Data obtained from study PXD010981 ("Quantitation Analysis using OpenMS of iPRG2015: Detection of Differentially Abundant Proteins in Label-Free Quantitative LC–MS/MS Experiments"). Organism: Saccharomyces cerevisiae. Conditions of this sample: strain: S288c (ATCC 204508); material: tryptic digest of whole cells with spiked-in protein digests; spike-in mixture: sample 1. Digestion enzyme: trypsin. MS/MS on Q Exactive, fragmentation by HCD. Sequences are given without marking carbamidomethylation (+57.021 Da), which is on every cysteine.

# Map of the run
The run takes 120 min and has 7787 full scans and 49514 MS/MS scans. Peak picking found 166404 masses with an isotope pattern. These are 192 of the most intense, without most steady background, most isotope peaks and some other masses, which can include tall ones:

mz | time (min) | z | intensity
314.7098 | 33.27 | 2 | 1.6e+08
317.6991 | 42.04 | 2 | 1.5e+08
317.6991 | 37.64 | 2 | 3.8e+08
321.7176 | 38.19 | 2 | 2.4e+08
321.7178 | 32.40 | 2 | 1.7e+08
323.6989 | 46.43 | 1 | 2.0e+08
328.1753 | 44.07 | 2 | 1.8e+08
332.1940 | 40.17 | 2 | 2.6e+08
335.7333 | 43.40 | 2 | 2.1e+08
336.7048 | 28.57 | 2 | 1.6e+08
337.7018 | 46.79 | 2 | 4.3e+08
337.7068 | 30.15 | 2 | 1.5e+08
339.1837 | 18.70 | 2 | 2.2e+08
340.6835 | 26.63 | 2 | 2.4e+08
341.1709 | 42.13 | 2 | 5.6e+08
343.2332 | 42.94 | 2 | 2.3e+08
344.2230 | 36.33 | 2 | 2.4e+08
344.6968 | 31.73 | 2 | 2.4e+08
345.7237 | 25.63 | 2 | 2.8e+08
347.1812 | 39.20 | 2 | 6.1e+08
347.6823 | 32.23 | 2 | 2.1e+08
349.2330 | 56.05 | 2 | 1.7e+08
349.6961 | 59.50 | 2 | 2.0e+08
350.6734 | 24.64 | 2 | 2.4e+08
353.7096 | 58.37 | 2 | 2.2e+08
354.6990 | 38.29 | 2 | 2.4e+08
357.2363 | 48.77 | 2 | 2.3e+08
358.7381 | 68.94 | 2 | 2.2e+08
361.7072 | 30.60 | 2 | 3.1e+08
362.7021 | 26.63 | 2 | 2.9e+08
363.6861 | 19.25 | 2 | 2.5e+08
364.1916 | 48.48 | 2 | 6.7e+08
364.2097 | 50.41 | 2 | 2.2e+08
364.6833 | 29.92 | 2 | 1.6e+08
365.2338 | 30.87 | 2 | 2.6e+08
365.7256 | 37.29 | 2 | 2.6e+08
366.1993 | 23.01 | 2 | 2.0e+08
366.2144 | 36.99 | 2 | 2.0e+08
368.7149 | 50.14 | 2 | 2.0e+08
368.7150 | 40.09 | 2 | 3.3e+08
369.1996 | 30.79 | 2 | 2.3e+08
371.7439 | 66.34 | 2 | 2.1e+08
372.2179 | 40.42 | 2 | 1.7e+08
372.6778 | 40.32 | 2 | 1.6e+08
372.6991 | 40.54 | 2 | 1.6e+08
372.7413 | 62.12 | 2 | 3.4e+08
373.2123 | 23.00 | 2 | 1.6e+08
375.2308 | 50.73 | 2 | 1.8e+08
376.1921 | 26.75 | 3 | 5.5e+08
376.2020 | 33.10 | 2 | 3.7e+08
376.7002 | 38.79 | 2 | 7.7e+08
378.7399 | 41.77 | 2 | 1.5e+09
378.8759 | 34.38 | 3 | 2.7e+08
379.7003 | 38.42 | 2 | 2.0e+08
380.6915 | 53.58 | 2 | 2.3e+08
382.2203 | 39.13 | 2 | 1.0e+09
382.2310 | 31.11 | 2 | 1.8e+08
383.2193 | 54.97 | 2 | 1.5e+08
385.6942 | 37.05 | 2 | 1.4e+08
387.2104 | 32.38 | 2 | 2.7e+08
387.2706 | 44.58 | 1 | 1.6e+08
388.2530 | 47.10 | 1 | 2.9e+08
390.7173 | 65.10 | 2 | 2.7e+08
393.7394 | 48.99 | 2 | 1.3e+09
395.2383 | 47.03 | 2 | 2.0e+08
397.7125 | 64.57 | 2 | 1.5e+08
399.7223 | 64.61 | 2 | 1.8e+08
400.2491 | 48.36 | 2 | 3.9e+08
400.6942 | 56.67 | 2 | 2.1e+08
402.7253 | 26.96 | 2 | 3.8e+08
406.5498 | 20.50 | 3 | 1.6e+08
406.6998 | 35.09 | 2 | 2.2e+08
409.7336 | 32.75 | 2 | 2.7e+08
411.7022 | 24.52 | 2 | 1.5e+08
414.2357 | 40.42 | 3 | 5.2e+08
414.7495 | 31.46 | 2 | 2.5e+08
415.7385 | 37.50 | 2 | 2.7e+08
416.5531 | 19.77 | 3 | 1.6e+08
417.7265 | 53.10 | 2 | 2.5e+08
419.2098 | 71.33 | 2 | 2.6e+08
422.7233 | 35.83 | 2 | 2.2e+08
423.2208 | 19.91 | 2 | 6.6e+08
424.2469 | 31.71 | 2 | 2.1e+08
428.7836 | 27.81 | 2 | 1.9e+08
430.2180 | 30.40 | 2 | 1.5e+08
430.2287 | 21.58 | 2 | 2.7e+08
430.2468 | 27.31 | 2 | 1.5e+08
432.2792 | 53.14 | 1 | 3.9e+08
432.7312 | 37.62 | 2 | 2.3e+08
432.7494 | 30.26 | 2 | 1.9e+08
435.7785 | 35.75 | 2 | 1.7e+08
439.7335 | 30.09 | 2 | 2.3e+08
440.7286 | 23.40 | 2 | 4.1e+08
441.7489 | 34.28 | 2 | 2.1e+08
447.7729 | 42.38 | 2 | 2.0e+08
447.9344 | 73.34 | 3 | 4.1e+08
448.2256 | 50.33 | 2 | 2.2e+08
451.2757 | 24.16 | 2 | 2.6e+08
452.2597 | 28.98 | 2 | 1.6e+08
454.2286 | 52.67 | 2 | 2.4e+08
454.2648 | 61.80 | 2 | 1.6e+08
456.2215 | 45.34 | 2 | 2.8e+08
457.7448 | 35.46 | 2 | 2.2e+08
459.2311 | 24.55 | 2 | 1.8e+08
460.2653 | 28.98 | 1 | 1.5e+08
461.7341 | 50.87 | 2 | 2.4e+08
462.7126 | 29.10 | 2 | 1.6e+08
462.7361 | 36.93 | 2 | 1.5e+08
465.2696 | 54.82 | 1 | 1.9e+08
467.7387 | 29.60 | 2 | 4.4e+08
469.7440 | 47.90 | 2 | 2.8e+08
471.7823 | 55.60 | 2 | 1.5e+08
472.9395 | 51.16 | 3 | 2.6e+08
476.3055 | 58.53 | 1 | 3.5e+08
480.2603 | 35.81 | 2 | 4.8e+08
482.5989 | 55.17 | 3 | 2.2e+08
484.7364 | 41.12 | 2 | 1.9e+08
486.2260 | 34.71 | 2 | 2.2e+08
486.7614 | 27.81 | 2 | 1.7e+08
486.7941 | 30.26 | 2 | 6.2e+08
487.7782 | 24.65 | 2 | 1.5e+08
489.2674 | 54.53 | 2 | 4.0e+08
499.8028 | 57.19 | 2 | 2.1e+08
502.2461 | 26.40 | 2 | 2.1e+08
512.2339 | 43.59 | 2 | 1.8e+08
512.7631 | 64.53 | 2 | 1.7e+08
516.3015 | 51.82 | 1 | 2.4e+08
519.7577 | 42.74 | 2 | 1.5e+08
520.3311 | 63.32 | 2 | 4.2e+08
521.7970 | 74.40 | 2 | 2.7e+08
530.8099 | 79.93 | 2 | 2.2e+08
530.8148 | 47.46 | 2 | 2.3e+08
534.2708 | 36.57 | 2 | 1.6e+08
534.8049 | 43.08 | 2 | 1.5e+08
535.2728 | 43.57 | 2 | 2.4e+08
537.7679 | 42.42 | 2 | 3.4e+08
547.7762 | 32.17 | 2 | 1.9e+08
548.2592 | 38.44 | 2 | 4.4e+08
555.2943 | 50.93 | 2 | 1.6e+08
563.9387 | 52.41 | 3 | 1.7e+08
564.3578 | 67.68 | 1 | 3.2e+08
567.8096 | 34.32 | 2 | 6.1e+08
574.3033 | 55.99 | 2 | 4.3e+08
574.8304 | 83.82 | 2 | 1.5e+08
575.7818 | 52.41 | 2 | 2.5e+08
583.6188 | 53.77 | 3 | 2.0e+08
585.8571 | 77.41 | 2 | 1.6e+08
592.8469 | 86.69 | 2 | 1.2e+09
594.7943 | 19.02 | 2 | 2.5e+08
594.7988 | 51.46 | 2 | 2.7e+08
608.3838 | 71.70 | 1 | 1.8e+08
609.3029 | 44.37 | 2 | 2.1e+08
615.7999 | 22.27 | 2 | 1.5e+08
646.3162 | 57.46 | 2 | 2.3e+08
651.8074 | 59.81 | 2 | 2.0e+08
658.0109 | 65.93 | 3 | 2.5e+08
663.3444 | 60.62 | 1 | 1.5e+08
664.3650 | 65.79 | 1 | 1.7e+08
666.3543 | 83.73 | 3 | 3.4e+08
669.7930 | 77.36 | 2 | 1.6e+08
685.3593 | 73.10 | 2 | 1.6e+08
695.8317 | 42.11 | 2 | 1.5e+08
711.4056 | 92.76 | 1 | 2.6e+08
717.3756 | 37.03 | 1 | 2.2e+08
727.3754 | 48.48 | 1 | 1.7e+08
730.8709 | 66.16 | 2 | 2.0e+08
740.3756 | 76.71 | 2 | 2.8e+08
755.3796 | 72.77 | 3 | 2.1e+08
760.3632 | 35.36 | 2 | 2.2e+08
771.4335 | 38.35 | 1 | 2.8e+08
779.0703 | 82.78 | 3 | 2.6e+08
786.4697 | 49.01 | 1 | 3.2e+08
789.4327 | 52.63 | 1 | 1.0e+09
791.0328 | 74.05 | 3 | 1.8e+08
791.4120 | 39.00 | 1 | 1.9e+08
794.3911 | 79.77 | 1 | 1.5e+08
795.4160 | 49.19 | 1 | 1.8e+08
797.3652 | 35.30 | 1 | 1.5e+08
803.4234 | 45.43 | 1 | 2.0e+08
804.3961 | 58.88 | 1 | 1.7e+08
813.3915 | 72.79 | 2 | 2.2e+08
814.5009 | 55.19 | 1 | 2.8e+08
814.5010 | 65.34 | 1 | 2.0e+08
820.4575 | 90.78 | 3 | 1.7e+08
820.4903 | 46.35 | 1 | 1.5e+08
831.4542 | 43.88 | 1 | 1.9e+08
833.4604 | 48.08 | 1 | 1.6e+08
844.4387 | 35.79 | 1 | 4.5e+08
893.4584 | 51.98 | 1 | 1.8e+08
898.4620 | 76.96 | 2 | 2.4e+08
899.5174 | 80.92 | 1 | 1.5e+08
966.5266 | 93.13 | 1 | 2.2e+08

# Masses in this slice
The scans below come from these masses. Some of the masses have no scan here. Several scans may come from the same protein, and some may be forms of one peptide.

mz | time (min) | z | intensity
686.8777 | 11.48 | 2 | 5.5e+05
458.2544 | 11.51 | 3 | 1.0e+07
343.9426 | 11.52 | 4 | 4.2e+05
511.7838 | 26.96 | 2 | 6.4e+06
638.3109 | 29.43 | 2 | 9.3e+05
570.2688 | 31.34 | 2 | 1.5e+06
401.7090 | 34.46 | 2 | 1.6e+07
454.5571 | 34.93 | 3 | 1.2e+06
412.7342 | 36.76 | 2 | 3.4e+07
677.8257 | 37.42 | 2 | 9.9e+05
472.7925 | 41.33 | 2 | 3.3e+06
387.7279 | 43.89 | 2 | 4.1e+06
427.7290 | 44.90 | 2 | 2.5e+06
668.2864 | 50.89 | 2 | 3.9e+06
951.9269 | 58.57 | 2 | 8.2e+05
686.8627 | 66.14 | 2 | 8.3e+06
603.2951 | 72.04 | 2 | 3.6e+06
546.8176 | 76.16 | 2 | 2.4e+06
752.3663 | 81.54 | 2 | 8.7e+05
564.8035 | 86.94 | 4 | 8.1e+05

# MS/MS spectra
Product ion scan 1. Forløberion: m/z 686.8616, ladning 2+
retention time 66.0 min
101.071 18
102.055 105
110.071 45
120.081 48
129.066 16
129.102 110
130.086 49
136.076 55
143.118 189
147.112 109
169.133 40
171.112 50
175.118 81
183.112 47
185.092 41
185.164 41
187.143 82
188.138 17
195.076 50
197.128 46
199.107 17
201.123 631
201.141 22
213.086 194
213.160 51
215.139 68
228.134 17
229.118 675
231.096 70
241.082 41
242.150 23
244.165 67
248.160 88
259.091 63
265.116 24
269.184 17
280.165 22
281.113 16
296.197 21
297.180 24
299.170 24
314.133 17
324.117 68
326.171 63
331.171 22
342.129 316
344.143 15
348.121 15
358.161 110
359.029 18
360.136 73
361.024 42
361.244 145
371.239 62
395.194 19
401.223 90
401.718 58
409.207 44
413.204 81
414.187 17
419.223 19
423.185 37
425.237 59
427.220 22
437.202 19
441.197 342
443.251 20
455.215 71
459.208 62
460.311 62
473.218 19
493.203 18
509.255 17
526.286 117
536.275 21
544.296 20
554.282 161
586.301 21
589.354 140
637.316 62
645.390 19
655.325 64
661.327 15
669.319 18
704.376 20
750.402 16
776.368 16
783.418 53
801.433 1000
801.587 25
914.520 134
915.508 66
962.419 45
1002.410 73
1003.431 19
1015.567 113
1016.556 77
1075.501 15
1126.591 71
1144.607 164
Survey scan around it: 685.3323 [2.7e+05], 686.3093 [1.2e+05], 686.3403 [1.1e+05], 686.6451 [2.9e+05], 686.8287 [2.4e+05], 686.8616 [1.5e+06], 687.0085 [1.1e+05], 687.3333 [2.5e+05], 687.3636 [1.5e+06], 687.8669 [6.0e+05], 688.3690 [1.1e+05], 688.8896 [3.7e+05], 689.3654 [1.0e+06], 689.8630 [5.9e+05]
Peptide matches:
1. VEETLPDEVLTK [confident]
Source protein: Flavoprotein-like protein YCP4 (YCP4, P25349)
Matched peaks:
m/z 102.055: Imm-E
m/z 129.102: y1-H2O
m/z 130.086: y1-NH3
m/z 147.112: y1
m/z 185.092: internal-PD-CO
m/z 185.164: internal-VL-CO
m/z 187.143: internal-TL-CO
m/z 197.128: internal-TL-H2O
m/z 201.123: a2
m/z 213.086: internal-PD
m/z 213.160: internal-VL
m/z 215.139: internal-TL
m/z 229.118: b2
m/z 231.096: internal-ET
m/z 241.082: internal-EE-H2O
m/z 248.160: y2
m/z 259.091: internal-EE
m/z 324.117: internal-PDE-H2O
m/z 326.171: internal-LPD
m/z 342.129: internal-PDE
m/z 344.143: internal-DEV
m/z 358.161: b3
m/z 361.244: y3
m/z 401.223: y7^2+
m/z 427.220: internal-TLPD
m/z 441.197: b4-H2O
m/z 443.251: internal-EVLT
m/z 455.215: internal-LPDE
m/z 459.208: b4
m/z 460.311: y4
m/z 554.282: b5-H2O
m/z 589.354: y5
m/z 655.325: internal-PDEVLT
m/z 704.376: y6
m/z 783.418: y7-H2O
m/z 801.433: y7
m/z 914.520: y8
m/z 1015.567: y9
m/z 1126.591: y10-H2O
m/z 1144.607: y10

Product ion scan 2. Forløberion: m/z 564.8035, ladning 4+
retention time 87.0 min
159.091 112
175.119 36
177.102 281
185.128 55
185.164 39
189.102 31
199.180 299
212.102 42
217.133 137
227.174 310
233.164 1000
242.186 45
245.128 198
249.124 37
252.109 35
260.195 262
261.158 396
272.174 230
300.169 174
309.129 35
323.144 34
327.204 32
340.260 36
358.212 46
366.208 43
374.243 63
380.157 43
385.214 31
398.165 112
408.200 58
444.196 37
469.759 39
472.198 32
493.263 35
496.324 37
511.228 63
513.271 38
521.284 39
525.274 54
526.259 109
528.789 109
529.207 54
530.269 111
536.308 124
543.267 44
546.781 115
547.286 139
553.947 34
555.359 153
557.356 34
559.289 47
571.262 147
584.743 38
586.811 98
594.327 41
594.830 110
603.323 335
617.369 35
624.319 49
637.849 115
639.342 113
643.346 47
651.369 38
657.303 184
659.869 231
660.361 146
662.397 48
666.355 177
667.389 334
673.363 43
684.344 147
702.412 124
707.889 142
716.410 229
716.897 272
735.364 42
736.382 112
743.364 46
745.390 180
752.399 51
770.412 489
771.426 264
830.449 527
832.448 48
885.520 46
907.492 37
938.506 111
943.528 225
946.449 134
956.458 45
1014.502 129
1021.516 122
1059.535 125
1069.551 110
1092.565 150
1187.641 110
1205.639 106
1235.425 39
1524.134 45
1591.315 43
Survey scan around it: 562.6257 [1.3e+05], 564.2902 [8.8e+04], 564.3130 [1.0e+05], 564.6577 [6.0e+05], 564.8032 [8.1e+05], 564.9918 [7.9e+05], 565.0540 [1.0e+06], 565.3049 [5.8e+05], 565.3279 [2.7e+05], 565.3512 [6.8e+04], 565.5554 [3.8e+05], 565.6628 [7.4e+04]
Peptide matches:
1. IWIKPNGEMPFLYGNHVLK [fairly confident]
Source protein: 60S ribosome subunit biogenesis protein NIP7 (NIP7, Q08962)
Matched peaks:
m/z 159.091: Imm-W
m/z 242.186: y2-H2O
m/z 260.195: y2
m/z 272.174: a2
m/z 300.169: b2
m/z 309.129: internal-GNH
m/z 358.212: internal-PFL
m/z 398.165: internal-PNGE
m/z 408.200: internal-GNHV
m/z 469.759: b8^2+
m/z 496.324: y4
m/z 529.207: internal-PNGEM
m/z 594.327: y10^2+
m/z 666.355: b17^3+
m/z 667.389: y6
m/z 830.449: y7
m/z 938.506: b8
m/z 943.528: y8
m/z 1069.551: b9
m/z 1187.641: y10

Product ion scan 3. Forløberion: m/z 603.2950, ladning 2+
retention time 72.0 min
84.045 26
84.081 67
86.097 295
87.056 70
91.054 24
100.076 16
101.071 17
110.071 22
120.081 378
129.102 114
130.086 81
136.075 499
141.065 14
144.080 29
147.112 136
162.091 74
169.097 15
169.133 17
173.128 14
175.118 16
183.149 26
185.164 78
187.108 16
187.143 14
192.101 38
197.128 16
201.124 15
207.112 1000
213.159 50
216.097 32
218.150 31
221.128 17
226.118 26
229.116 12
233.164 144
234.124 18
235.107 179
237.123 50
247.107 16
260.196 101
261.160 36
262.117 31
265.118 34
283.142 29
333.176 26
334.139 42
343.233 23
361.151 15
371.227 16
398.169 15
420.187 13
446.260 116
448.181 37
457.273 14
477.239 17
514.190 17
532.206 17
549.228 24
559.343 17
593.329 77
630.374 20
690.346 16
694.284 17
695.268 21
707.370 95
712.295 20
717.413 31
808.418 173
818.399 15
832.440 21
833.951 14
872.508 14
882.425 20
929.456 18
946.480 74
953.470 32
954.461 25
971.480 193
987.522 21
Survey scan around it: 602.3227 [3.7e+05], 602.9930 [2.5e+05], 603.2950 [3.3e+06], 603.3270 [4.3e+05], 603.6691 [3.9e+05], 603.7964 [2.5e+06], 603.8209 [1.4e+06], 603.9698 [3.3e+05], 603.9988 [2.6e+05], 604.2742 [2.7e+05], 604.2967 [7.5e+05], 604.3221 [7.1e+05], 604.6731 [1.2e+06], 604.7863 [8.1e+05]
Peptide matches:
1. SFYTNFGEIK [confident]
Source protein: GTP-binding nuclear protein GSP1/CNR1 (GSP1, P32835) (or a close relative)
Matched peaks:
m/z 84.045: Imm-E-H2O
m/z 84.081: Imm-K-NH3
m/z 86.097: Imm-L/I
m/z 87.056: Imm-N
m/z 120.081: Imm-F
m/z 129.102: y1-H2O
m/z 130.086: y1-NH3
m/z 136.075: Imm-Y
m/z 147.112: y1
m/z 207.112: a2
m/z 216.097: internal-TN
m/z 234.124: internal-NF-CO
m/z 235.107: b2
m/z 237.123: internal-YT-CO
m/z 247.107: internal-YT-H2O
m/z 260.196: y2
m/z 262.117: internal-NF
m/z 265.118: internal-YT
m/z 334.139: internal-FGE
m/z 371.227: y3-H2O
m/z 398.169: b3
m/z 420.187: internal-TNFG
m/z 446.260: y4
m/z 448.181: internal-NFGE
m/z 477.239: y8-H2O^2+
m/z 593.329: y5
m/z 690.346: y6-NH3
m/z 707.370: y6
m/z 808.418: y7
m/z 953.470: y8-H2O
m/z 954.461: y8-NH3
m/z 971.480: y8

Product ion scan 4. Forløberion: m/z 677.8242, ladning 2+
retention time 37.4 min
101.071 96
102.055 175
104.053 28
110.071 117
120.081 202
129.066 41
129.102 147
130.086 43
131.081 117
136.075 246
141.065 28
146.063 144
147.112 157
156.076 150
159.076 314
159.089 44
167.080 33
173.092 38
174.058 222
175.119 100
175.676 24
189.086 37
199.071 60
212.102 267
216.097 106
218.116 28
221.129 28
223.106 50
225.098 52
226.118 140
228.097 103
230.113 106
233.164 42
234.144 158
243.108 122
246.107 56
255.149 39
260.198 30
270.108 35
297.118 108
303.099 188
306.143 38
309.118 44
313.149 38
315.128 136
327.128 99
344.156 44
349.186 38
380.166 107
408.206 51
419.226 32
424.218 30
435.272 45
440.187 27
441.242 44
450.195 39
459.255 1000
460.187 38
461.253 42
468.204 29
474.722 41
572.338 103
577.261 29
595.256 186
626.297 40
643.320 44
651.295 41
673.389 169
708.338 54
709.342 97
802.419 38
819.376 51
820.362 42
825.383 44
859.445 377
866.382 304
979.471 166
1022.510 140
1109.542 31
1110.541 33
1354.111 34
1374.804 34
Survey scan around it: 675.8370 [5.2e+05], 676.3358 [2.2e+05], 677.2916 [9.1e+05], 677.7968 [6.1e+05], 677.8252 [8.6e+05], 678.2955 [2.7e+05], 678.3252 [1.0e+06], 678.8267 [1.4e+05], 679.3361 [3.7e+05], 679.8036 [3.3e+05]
Peptide matches:
1. TGSSYGETLPQSK [confident]
Source protein: Protein kinase-like protein SCY1 (SCY1, P53009)
Matched peaks:
m/z 101.071: Imm-Q
m/z 102.055: Imm-E
m/z 129.102: y1-H2O
m/z 130.086: y1-NH3
m/z 131.081: a2
m/z 136.075: Imm-Y
m/z 141.065: b2-H2O
m/z 147.112: y1
m/z 159.076: b2
m/z 218.116: a3
m/z 228.097: b3-H2O
m/z 234.144: y2
m/z 246.107: b3
m/z 313.149: internal-PQS
m/z 315.128: b4-H2O
m/z 441.242: y4-H2O
m/z 459.255: y4
m/z 572.338: y5
m/z 673.389: y6
m/z 802.419: y7
m/z 859.445: y8
m/z 1022.510: y9
m/z 1109.542: y10
m/z 1110.541: y10 M+1

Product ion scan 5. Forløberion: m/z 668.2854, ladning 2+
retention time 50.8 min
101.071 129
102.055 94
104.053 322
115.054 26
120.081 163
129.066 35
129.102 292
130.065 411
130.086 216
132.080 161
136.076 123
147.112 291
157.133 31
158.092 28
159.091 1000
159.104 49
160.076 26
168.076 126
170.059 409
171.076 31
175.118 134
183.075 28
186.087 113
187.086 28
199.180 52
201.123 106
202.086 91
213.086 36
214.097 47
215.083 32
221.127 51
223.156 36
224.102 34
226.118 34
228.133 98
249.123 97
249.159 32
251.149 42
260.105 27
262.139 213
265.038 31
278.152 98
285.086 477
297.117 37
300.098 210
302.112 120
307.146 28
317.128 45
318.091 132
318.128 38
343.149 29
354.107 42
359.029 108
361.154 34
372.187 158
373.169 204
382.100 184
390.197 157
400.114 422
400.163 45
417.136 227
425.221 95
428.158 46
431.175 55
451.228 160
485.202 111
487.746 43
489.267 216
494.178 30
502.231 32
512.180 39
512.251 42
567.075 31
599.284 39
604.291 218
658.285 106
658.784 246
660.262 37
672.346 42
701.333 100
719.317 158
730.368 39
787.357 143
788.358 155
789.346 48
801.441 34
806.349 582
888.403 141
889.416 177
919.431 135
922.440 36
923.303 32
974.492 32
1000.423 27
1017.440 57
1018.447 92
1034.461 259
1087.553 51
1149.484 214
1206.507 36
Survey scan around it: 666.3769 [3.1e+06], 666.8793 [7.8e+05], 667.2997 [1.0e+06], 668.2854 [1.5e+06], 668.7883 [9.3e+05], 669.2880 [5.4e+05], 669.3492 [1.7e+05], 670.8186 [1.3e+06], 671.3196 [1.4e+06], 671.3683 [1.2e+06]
Peptide matches:
1. WDDISDDVQDK [confident]
Source protein: Lysophospholipase 1 (PLB1, P39105)
Matched peaks:
m/z 101.071: Imm-Q
m/z 129.102: y1-H2O
m/z 130.086: y1-NH3
m/z 147.112: y1
m/z 159.091: Imm-W
m/z 262.139: y2
m/z 302.112: b2
m/z 318.091: internal-SDD
m/z 372.187: y3-H2O
m/z 373.169: y3-NH3
m/z 390.197: y3
m/z 417.136: b3
m/z 431.175: internal-DDIS
m/z 489.267: y4
m/z 604.291: y5
m/z 719.317: y6
m/z 806.349: y7
m/z 919.431: y8
m/z 1017.440: y9-NH3
m/z 1034.461: y9
m/z 1149.484: y10

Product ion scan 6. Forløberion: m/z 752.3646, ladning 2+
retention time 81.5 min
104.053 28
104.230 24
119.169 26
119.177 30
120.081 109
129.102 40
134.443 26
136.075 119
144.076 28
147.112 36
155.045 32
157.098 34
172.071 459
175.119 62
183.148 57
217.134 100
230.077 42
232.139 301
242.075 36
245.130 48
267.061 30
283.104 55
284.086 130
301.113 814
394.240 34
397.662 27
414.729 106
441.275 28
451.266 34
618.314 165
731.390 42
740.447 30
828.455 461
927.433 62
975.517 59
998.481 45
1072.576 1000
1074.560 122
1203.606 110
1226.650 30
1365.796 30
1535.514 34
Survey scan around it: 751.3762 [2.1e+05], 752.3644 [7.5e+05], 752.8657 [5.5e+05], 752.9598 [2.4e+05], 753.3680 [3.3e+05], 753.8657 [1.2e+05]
Peptide matches:
1. NGEMPFPITVADGR [confident]
Source protein: Lysophospholipase 1 (PLB1, P39105)
Matched peaks:
m/z 104.053: Imm-M
m/z 120.081: Imm-F
m/z 144.076: a2
m/z 155.045: b2-NH3
m/z 172.071: b2
m/z 175.119: y1
m/z 232.139: y2
m/z 283.104: b3-H2O
m/z 284.086: b3-NH3
m/z 301.113: b3
m/z 414.729: y8^2+
m/z 618.314: y6
m/z 731.390: y7
m/z 828.455: y8
m/z 975.517: y9
m/z 1072.576: y10
m/z 1203.606: y11

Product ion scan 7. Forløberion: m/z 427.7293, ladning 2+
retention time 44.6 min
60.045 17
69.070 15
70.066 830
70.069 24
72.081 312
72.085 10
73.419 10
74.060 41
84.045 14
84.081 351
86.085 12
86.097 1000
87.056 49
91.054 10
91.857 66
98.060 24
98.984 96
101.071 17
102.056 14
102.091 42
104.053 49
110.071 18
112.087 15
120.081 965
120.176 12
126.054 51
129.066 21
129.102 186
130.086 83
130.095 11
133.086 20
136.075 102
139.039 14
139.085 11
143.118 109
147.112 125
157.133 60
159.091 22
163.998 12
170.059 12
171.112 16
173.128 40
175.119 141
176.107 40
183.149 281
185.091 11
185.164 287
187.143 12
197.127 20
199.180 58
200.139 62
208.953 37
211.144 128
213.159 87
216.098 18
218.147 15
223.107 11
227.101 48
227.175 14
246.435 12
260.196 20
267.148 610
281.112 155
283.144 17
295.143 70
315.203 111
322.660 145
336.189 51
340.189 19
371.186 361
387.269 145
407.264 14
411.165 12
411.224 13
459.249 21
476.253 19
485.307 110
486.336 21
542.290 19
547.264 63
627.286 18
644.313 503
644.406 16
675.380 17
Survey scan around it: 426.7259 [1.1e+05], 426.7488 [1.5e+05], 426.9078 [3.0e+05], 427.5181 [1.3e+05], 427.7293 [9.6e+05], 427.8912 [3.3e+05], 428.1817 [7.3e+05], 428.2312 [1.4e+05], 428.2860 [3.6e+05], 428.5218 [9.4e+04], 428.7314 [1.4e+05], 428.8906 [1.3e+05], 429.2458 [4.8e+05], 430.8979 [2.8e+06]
Peptide matches:
1. LPPGWER [tentative]
Source protein: E3 ubiquitin-protein ligase RSP5 (RSP5, P39940), if the peptide is right
Matched peaks:
m/z 70.066: Imm-P
m/z 84.045: Imm-E-H2O
m/z 86.097: Imm-L/I
m/z 102.056: Imm-E
m/z 112.087: Imm-R-NH3
m/z 159.091: Imm-W
m/z 175.119: y1
m/z 183.149: a2
m/z 211.144: b2
m/z 322.660: y5^2+
m/z 371.186: y6^2+
m/z 547.264: y4
m/z 627.286: y5-NH3
m/z 644.313: y5

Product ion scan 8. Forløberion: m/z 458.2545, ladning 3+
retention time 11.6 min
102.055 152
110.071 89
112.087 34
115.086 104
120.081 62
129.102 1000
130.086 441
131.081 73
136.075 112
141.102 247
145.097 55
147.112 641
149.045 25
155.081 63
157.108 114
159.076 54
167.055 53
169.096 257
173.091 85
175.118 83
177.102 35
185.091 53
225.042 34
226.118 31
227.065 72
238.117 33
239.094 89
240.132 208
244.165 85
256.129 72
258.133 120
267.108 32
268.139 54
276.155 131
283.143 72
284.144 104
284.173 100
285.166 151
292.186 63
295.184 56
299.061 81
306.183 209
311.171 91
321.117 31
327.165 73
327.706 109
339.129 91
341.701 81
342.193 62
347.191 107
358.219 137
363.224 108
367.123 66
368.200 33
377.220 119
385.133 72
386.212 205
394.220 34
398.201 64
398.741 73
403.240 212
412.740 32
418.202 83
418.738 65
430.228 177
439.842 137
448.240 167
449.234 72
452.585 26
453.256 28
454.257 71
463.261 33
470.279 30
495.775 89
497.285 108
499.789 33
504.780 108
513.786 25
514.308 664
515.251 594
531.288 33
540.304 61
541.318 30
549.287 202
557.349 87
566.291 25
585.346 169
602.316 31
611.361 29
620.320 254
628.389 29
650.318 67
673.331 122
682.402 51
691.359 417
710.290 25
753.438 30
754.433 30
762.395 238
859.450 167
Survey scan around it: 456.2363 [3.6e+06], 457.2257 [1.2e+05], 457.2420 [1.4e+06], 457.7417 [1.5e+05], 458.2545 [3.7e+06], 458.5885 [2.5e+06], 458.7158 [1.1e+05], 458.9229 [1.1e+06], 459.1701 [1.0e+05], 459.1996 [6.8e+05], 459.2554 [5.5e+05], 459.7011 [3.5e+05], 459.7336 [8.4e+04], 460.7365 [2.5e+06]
Peptide matches:
1. RQTKPAAATTAEK [confident]
Source protein: Flavoprotein-like protein YCP4 (YCP4, P25349)
Matched peaks:
m/z 102.055: Imm-E
m/z 112.087: Imm-R-NH3
m/z 129.102: y1-H2O
m/z 130.086: y1-NH3
m/z 141.102: internal-PA-CO
m/z 145.097: internal-AT-CO
m/z 147.112: y1
m/z 155.081: internal-AT-H2O
m/z 169.096: internal-PA
m/z 173.091: internal-AT
m/z 240.132: internal-PAA
m/z 268.139: b2-NH3
m/z 276.155: y2
m/z 285.166: b2
m/z 306.183: b5^2+
m/z 311.171: internal-PAAA
m/z 341.701: b6^2+
m/z 347.191: y3
m/z 358.219: a3
m/z 368.200: b3-H2O
m/z 377.220: b7^2+
m/z 386.212: b3
m/z 412.740: b8^2+
m/z 430.228: y9^2+
m/z 448.240: y4
m/z 452.585: parent-NH3^3+
m/z 454.257: b9-H2O^2+
m/z 463.261: b9^2+
m/z 497.285: b4-NH3
m/z 504.780: b10-H2O^2+
m/z 513.786: b10^2+
m/z 514.308: b4
m/z 540.304: b11-H2O^2+
m/z 549.287: y5
m/z 602.316: y6-H2O
m/z 611.361: b5
m/z 620.320: y6
m/z 682.402: b6
m/z 691.359: y7
m/z 753.438: b7
m/z 762.395: y8
m/z 859.450: y9

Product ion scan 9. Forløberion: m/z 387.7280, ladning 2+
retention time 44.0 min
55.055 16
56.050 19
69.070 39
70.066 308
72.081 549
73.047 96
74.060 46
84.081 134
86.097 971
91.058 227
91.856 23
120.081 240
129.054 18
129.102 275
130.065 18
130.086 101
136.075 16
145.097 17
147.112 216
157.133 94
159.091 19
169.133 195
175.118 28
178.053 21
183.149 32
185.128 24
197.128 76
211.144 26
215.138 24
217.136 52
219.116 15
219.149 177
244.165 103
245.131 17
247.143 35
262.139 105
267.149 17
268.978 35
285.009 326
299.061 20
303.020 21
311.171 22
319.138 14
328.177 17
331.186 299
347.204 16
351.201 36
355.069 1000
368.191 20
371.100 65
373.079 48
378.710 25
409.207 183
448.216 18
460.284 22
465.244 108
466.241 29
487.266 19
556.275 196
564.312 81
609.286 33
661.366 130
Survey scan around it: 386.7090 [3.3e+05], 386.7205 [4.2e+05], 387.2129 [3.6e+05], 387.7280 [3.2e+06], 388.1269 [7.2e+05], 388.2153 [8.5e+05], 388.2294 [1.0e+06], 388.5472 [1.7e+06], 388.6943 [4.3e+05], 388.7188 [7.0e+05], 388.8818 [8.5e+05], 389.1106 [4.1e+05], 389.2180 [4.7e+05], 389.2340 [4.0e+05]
Peptide matches:
1. IPVNGFK [confident]
Source protein: E3 ubiquitin-protein ligase RSP5 (RSP5, P39940)
Matched peaks:
m/z 70.066: Imm-P
m/z 72.081: Imm-V
m/z 84.081: Imm-K-NH3
m/z 86.097: Imm-L/I
m/z 120.081: Imm-F
m/z 129.102: y1-H2O
m/z 130.086: y1-NH3
m/z 147.112: y1
m/z 169.133: internal-PV-CO
m/z 183.149: a2
m/z 197.128: internal-PV
m/z 211.144: b2
m/z 311.171: internal-PVN
m/z 319.138: internal-NGF
m/z 331.186: y6^2+
m/z 351.201: y3
m/z 368.191: internal-PVNG
m/z 448.216: y4-NH3
m/z 465.244: y4
m/z 564.312: y5
m/z 661.366: y6

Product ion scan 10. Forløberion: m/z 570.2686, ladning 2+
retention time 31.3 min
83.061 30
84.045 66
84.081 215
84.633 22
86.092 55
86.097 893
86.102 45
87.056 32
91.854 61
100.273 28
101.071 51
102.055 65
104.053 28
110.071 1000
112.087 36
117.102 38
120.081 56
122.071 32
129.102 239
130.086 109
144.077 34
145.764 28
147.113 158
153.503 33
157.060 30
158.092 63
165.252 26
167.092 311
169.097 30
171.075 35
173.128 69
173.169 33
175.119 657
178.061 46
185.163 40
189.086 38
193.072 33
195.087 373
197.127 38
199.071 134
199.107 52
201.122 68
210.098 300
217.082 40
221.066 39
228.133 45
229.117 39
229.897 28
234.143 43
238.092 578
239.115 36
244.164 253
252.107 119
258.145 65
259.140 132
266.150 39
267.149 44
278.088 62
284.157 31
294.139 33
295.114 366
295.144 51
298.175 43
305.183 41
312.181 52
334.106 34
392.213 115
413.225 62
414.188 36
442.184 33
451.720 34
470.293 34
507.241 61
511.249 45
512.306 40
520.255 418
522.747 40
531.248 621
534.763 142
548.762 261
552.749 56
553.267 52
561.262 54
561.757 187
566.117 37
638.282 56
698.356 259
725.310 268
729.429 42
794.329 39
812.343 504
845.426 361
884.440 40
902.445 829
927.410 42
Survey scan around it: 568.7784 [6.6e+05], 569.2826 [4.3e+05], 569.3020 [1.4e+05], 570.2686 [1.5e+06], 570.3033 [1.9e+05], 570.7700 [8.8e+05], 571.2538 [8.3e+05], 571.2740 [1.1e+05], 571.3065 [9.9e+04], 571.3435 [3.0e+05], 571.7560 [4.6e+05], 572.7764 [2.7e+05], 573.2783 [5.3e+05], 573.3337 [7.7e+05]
Peptide matches:
1. [Carbamyl]-GHGFEGVTHR [leaning]
Source protein: Large ribosomal subunit protein uL3 (RPL3, P14126), if the peptide is right
Matched peaks:
m/z 84.045: Imm-E-H2O
m/z 102.055: Imm-E
m/z 110.071: Imm-H
m/z 112.087: Imm-R-NH3
m/z 120.081: Imm-F
m/z 158.092: y1-NH3
m/z 167.092: internal-HG-CO
m/z 173.128: internal-VT-CO
m/z 175.119: y1
m/z 195.087: internal-HG
m/z 201.122: internal-VT
m/z 210.098: a2
m/z 238.092: b2
m/z 239.115: internal-TH
m/z 258.145: internal-GVT
m/z 295.114: b3
m/z 312.181: y2
m/z 413.225: y3
m/z 414.188: a4
m/z 442.184: b4
m/z 511.249: y9-H2O^2+
m/z 520.255: y9^2+
m/z 561.262: parent-H2O^2+
m/z 561.757: parent-NH3^2+
m/z 698.356: y6
m/z 845.426: y7
m/z 884.440: y8-H2O
m/z 902.445: y8

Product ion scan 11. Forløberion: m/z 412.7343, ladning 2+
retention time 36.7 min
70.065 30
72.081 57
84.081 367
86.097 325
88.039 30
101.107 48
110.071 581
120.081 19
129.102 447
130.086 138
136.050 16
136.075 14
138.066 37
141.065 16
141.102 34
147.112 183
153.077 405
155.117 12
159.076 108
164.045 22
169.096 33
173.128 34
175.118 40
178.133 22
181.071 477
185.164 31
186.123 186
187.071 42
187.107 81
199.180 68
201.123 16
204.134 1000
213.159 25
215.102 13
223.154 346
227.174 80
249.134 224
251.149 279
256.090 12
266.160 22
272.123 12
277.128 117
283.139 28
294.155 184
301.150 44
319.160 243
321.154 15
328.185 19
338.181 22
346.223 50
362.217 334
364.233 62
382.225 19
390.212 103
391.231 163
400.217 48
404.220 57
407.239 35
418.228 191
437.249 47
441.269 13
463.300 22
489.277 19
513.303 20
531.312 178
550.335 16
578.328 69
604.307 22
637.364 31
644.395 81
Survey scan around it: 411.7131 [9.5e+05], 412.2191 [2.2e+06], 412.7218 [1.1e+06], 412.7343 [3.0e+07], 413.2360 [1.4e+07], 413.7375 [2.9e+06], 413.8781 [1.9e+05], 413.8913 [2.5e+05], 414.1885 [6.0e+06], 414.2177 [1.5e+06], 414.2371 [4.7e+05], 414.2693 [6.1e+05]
Peptide matches: unidentified

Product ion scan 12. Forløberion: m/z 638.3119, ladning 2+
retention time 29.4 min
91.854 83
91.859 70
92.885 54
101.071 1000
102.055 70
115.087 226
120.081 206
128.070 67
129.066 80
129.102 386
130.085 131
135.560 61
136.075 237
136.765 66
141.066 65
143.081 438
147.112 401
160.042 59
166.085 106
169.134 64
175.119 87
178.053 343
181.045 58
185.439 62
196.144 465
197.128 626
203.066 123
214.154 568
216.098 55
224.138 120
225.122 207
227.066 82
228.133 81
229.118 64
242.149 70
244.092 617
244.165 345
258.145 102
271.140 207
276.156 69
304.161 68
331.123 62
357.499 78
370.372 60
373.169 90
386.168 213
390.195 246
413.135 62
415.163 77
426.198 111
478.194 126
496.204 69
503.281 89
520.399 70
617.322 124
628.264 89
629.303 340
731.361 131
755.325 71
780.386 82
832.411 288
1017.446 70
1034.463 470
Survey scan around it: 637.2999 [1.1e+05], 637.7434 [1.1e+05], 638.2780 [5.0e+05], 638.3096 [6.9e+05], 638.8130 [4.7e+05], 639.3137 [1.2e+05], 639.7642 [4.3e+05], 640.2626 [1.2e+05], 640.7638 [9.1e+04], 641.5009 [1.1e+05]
Peptide matches:
1. QLSDTNNLNEK [confident]
Source protein: PHO85 cyclin-6 (PCL6, P40038)
Matched peaks:
m/z 101.071: a1
m/z 102.055: Imm-E
m/z 129.102: y1-H2O
m/z 130.085: y1-NH3
m/z 147.112: y1
m/z 203.066: internal-SD
m/z 214.154: a2
m/z 216.098: internal-TN
m/z 224.138: b2-H2O
m/z 225.122: b2-NH3
m/z 228.133: internal-NL
m/z 242.149: b2
m/z 244.092: internal-NE
m/z 258.145: y2-H2O
m/z 276.156: y2
m/z 331.123: internal-DTN
m/z 373.169: y3-NH3
m/z 390.195: y3
m/z 426.198: b4-H2O
m/z 503.281: y4
m/z 617.322: y5
m/z 629.303: parent-H2O^2+
m/z 731.361: y6
m/z 755.325: b7-H2O
m/z 832.411: y7
m/z 1017.446: y9-NH3
m/z 1034.463: y9

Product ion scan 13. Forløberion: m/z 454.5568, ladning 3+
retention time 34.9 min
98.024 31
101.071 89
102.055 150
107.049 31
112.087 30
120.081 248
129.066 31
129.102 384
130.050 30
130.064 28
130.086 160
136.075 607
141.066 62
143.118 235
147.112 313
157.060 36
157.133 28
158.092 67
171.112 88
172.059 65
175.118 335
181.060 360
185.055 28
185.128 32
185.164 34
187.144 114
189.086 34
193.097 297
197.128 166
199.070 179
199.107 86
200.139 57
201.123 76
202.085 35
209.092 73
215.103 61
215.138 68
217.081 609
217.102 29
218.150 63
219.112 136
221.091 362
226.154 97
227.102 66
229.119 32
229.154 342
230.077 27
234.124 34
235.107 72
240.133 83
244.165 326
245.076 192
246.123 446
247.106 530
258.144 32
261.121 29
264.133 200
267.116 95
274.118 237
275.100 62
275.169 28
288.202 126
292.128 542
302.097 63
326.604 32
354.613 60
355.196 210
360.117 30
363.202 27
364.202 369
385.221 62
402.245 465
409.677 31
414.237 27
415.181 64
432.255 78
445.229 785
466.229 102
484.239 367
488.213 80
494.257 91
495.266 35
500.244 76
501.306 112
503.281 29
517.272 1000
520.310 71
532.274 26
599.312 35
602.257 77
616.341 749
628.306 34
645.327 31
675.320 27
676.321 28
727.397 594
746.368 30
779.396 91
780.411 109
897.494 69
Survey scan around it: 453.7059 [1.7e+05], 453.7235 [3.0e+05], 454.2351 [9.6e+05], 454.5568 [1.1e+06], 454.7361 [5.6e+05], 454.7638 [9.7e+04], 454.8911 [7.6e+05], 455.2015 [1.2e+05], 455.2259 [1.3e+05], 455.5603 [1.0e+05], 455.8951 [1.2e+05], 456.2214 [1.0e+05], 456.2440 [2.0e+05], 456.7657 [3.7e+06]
Peptide matches:
1. DEGYAVPEKEPK [confident]
Source protein: rRNA-processing protein FYV7 (FYV7, Q12247)
Matched peaks:
m/z 102.055: Imm-E
m/z 129.102: y1-H2O
m/z 130.086: y1-NH3
m/z 136.075: Imm-Y
m/z 147.112: y1
m/z 217.081: a2
m/z 226.154: y2-H2O
m/z 244.165: y2
m/z 245.076: b2
m/z 292.128: internal-GYA
m/z 302.097: b3
m/z 355.196: y3-H2O
m/z 364.202: y6^2+
m/z 484.239: internal-PEKE
m/z 501.306: y4
m/z 727.397: y6
m/z 897.494: y8

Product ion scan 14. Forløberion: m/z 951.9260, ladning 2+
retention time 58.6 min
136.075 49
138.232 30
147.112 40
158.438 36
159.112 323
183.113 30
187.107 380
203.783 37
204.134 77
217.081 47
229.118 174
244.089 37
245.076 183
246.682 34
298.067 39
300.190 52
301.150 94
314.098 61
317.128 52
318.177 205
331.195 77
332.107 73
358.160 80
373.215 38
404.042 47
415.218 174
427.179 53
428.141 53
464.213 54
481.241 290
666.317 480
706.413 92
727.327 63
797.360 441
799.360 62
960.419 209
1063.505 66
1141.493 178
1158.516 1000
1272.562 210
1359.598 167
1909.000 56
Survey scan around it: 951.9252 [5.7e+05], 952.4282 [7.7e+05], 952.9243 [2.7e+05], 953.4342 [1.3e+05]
Peptide matches:
1. SVIDESNPTYMGQYNGK [confident]
Source protein: Transaminated amino acid decarboxylase (ARO10, Q06408)
Matched peaks:
m/z 136.075: Imm-Y
m/z 147.112: y1
m/z 159.112: a2
m/z 187.107: b2
m/z 204.134: y2
m/z 217.081: internal-ES
m/z 229.118: internal-ID
m/z 245.076: internal-DE
m/z 300.190: b3
m/z 301.150: y3-NH3
m/z 314.098: internal-DES-H2O
m/z 317.128: internal-MGQ
m/z 318.177: y3
m/z 332.107: internal-DES
m/z 358.160: internal-IDE
m/z 415.218: b4
m/z 464.213: y4-NH3
m/z 481.241: y4
m/z 666.317: y6
m/z 727.327: b7-H2O
m/z 797.360: y7
m/z 960.419: y8
m/z 1141.493: y10-NH3
m/z 1158.516: y10
m/z 1272.562: y11
m/z 1359.598: y12

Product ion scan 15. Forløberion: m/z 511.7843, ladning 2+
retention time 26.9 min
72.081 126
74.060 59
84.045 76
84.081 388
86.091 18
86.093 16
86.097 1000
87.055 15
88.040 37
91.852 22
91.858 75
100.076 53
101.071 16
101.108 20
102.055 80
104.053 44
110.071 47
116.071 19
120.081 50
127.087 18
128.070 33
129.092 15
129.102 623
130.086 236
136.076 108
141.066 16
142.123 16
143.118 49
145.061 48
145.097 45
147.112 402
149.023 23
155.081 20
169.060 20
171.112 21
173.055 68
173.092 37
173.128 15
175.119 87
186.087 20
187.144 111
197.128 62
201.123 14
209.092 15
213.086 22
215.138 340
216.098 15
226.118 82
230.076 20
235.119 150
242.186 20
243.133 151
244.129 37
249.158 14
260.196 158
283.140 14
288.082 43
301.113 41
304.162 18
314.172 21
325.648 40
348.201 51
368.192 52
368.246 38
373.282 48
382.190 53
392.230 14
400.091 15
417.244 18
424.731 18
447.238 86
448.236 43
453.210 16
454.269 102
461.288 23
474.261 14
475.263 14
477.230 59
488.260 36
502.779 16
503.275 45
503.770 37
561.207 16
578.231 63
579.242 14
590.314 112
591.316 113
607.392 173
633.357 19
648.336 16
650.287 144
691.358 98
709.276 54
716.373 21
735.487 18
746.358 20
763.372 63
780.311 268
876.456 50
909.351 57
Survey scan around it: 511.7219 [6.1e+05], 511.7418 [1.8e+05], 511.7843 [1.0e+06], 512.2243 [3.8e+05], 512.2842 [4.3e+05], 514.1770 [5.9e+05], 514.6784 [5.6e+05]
Peptide matches: unknown
Several fragments fit a peptide of similar m/z: IEAMNCER, 2+, precursor 511.72. Ions: y1 175.119, b2 243.133, y2 304.162, b3 314.172, y4 578.231, y5 709.276, y6 780.311, y7 909.351

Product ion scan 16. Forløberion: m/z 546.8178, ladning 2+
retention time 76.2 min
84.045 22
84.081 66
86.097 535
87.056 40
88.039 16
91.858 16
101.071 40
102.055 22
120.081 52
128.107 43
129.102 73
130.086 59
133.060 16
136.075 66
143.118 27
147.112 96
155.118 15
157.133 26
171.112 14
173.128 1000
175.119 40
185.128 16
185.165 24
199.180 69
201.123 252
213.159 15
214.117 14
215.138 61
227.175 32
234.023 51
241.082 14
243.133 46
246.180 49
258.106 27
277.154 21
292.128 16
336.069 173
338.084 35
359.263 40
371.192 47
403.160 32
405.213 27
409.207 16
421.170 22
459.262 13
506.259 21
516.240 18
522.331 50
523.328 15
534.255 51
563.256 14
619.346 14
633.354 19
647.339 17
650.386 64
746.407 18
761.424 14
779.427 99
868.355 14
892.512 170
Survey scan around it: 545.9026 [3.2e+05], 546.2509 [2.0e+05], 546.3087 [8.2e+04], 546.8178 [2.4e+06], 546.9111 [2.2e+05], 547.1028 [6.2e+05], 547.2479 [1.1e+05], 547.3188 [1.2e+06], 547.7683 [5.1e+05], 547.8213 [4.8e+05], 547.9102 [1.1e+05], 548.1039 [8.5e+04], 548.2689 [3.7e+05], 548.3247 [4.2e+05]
Peptide matches:
1. SILEQYLVK [confident]
Source protein: GPI ethanolamine phosphate transferase 1 (MCD4, P36051)
Matched peaks:
m/z 84.045: Imm-E-H2O
m/z 84.081: Imm-K-NH3
m/z 86.097: Imm-L/I
m/z 101.071: Imm-Q
m/z 102.055: Imm-E
m/z 129.102: y1-H2O
m/z 130.086: y1-NH3
m/z 136.075: Imm-Y
m/z 147.112: y1
m/z 173.128: a2
m/z 185.165: internal-LV-CO
m/z 199.180: internal-IL-CO
m/z 201.123: b2
m/z 213.159: internal-LV
m/z 215.138: internal-LE-CO
m/z 227.175: internal-IL
m/z 243.133: internal-LE
m/z 246.180: y2
m/z 258.106: internal-EQ
m/z 277.154: internal-YL
m/z 292.128: internal-QY
m/z 359.263: y3
m/z 371.192: internal-LEQ
m/z 403.160: internal-EQY-H2O
m/z 405.213: internal-QYL
m/z 421.170: internal-EQY
m/z 522.331: y4
m/z 534.255: internal-LEQY
m/z 633.354: y5-NH3
m/z 650.386: y5
m/z 761.424: y6-H2O
m/z 779.427: y6
m/z 892.512: y7

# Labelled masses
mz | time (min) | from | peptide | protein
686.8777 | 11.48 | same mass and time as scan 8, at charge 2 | RQTKPAAATTAEK | YCP4
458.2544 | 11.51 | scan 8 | RQTKPAAATTAEK | YCP4
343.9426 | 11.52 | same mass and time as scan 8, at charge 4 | RQTKPAAATTAEK | YCP4
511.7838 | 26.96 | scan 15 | unassigned | -
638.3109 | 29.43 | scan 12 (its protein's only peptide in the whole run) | QLSDTNNLNEK | PCL6 (rests on one peptide)
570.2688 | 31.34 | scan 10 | [Carbamyl]-GHGFEGVTHR (uncertain) | RPL3, if the peptide is right
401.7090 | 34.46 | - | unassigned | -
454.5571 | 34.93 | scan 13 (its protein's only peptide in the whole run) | DEGYAVPEKEPK | FYV7 (rests on one peptide)
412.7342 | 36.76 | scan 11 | unassigned | -
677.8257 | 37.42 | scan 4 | TGSSYGETLPQSK | SCY1
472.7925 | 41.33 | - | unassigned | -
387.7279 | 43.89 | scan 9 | IPVNGFK | RSP5
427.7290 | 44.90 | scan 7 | LPPGWER (only a guess) | RSP5, if the peptide is right
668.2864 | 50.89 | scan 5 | WDDISDDVQDK | PLB1
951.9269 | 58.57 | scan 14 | SVIDESNPTYMGQYNGK | ARO10
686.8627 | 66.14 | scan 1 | VEETLPDEVLTK | YCP4
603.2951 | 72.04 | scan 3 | SFYTNFGEIK | GSP1 (or a close relative)
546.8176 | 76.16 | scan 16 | SILEQYLVK | MCD4
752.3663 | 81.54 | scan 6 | NGEMPFPITVADGR | PLB1
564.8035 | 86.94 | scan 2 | IWIKPNGEMPFLYGNHVLK | NIP7

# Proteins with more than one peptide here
- Scans 1 and 8: 2 peptides of Flavoprotein-like protein YCP4 (YCP4, P25349). These scans cover residues 38-49 and 222-234 of its 247 residues.
- Scans 5 and 6: 2 peptides of Lysophospholipase 1 (PLB1, P39105). These scans cover residues 199-209 and 254-267 of its 664 residues.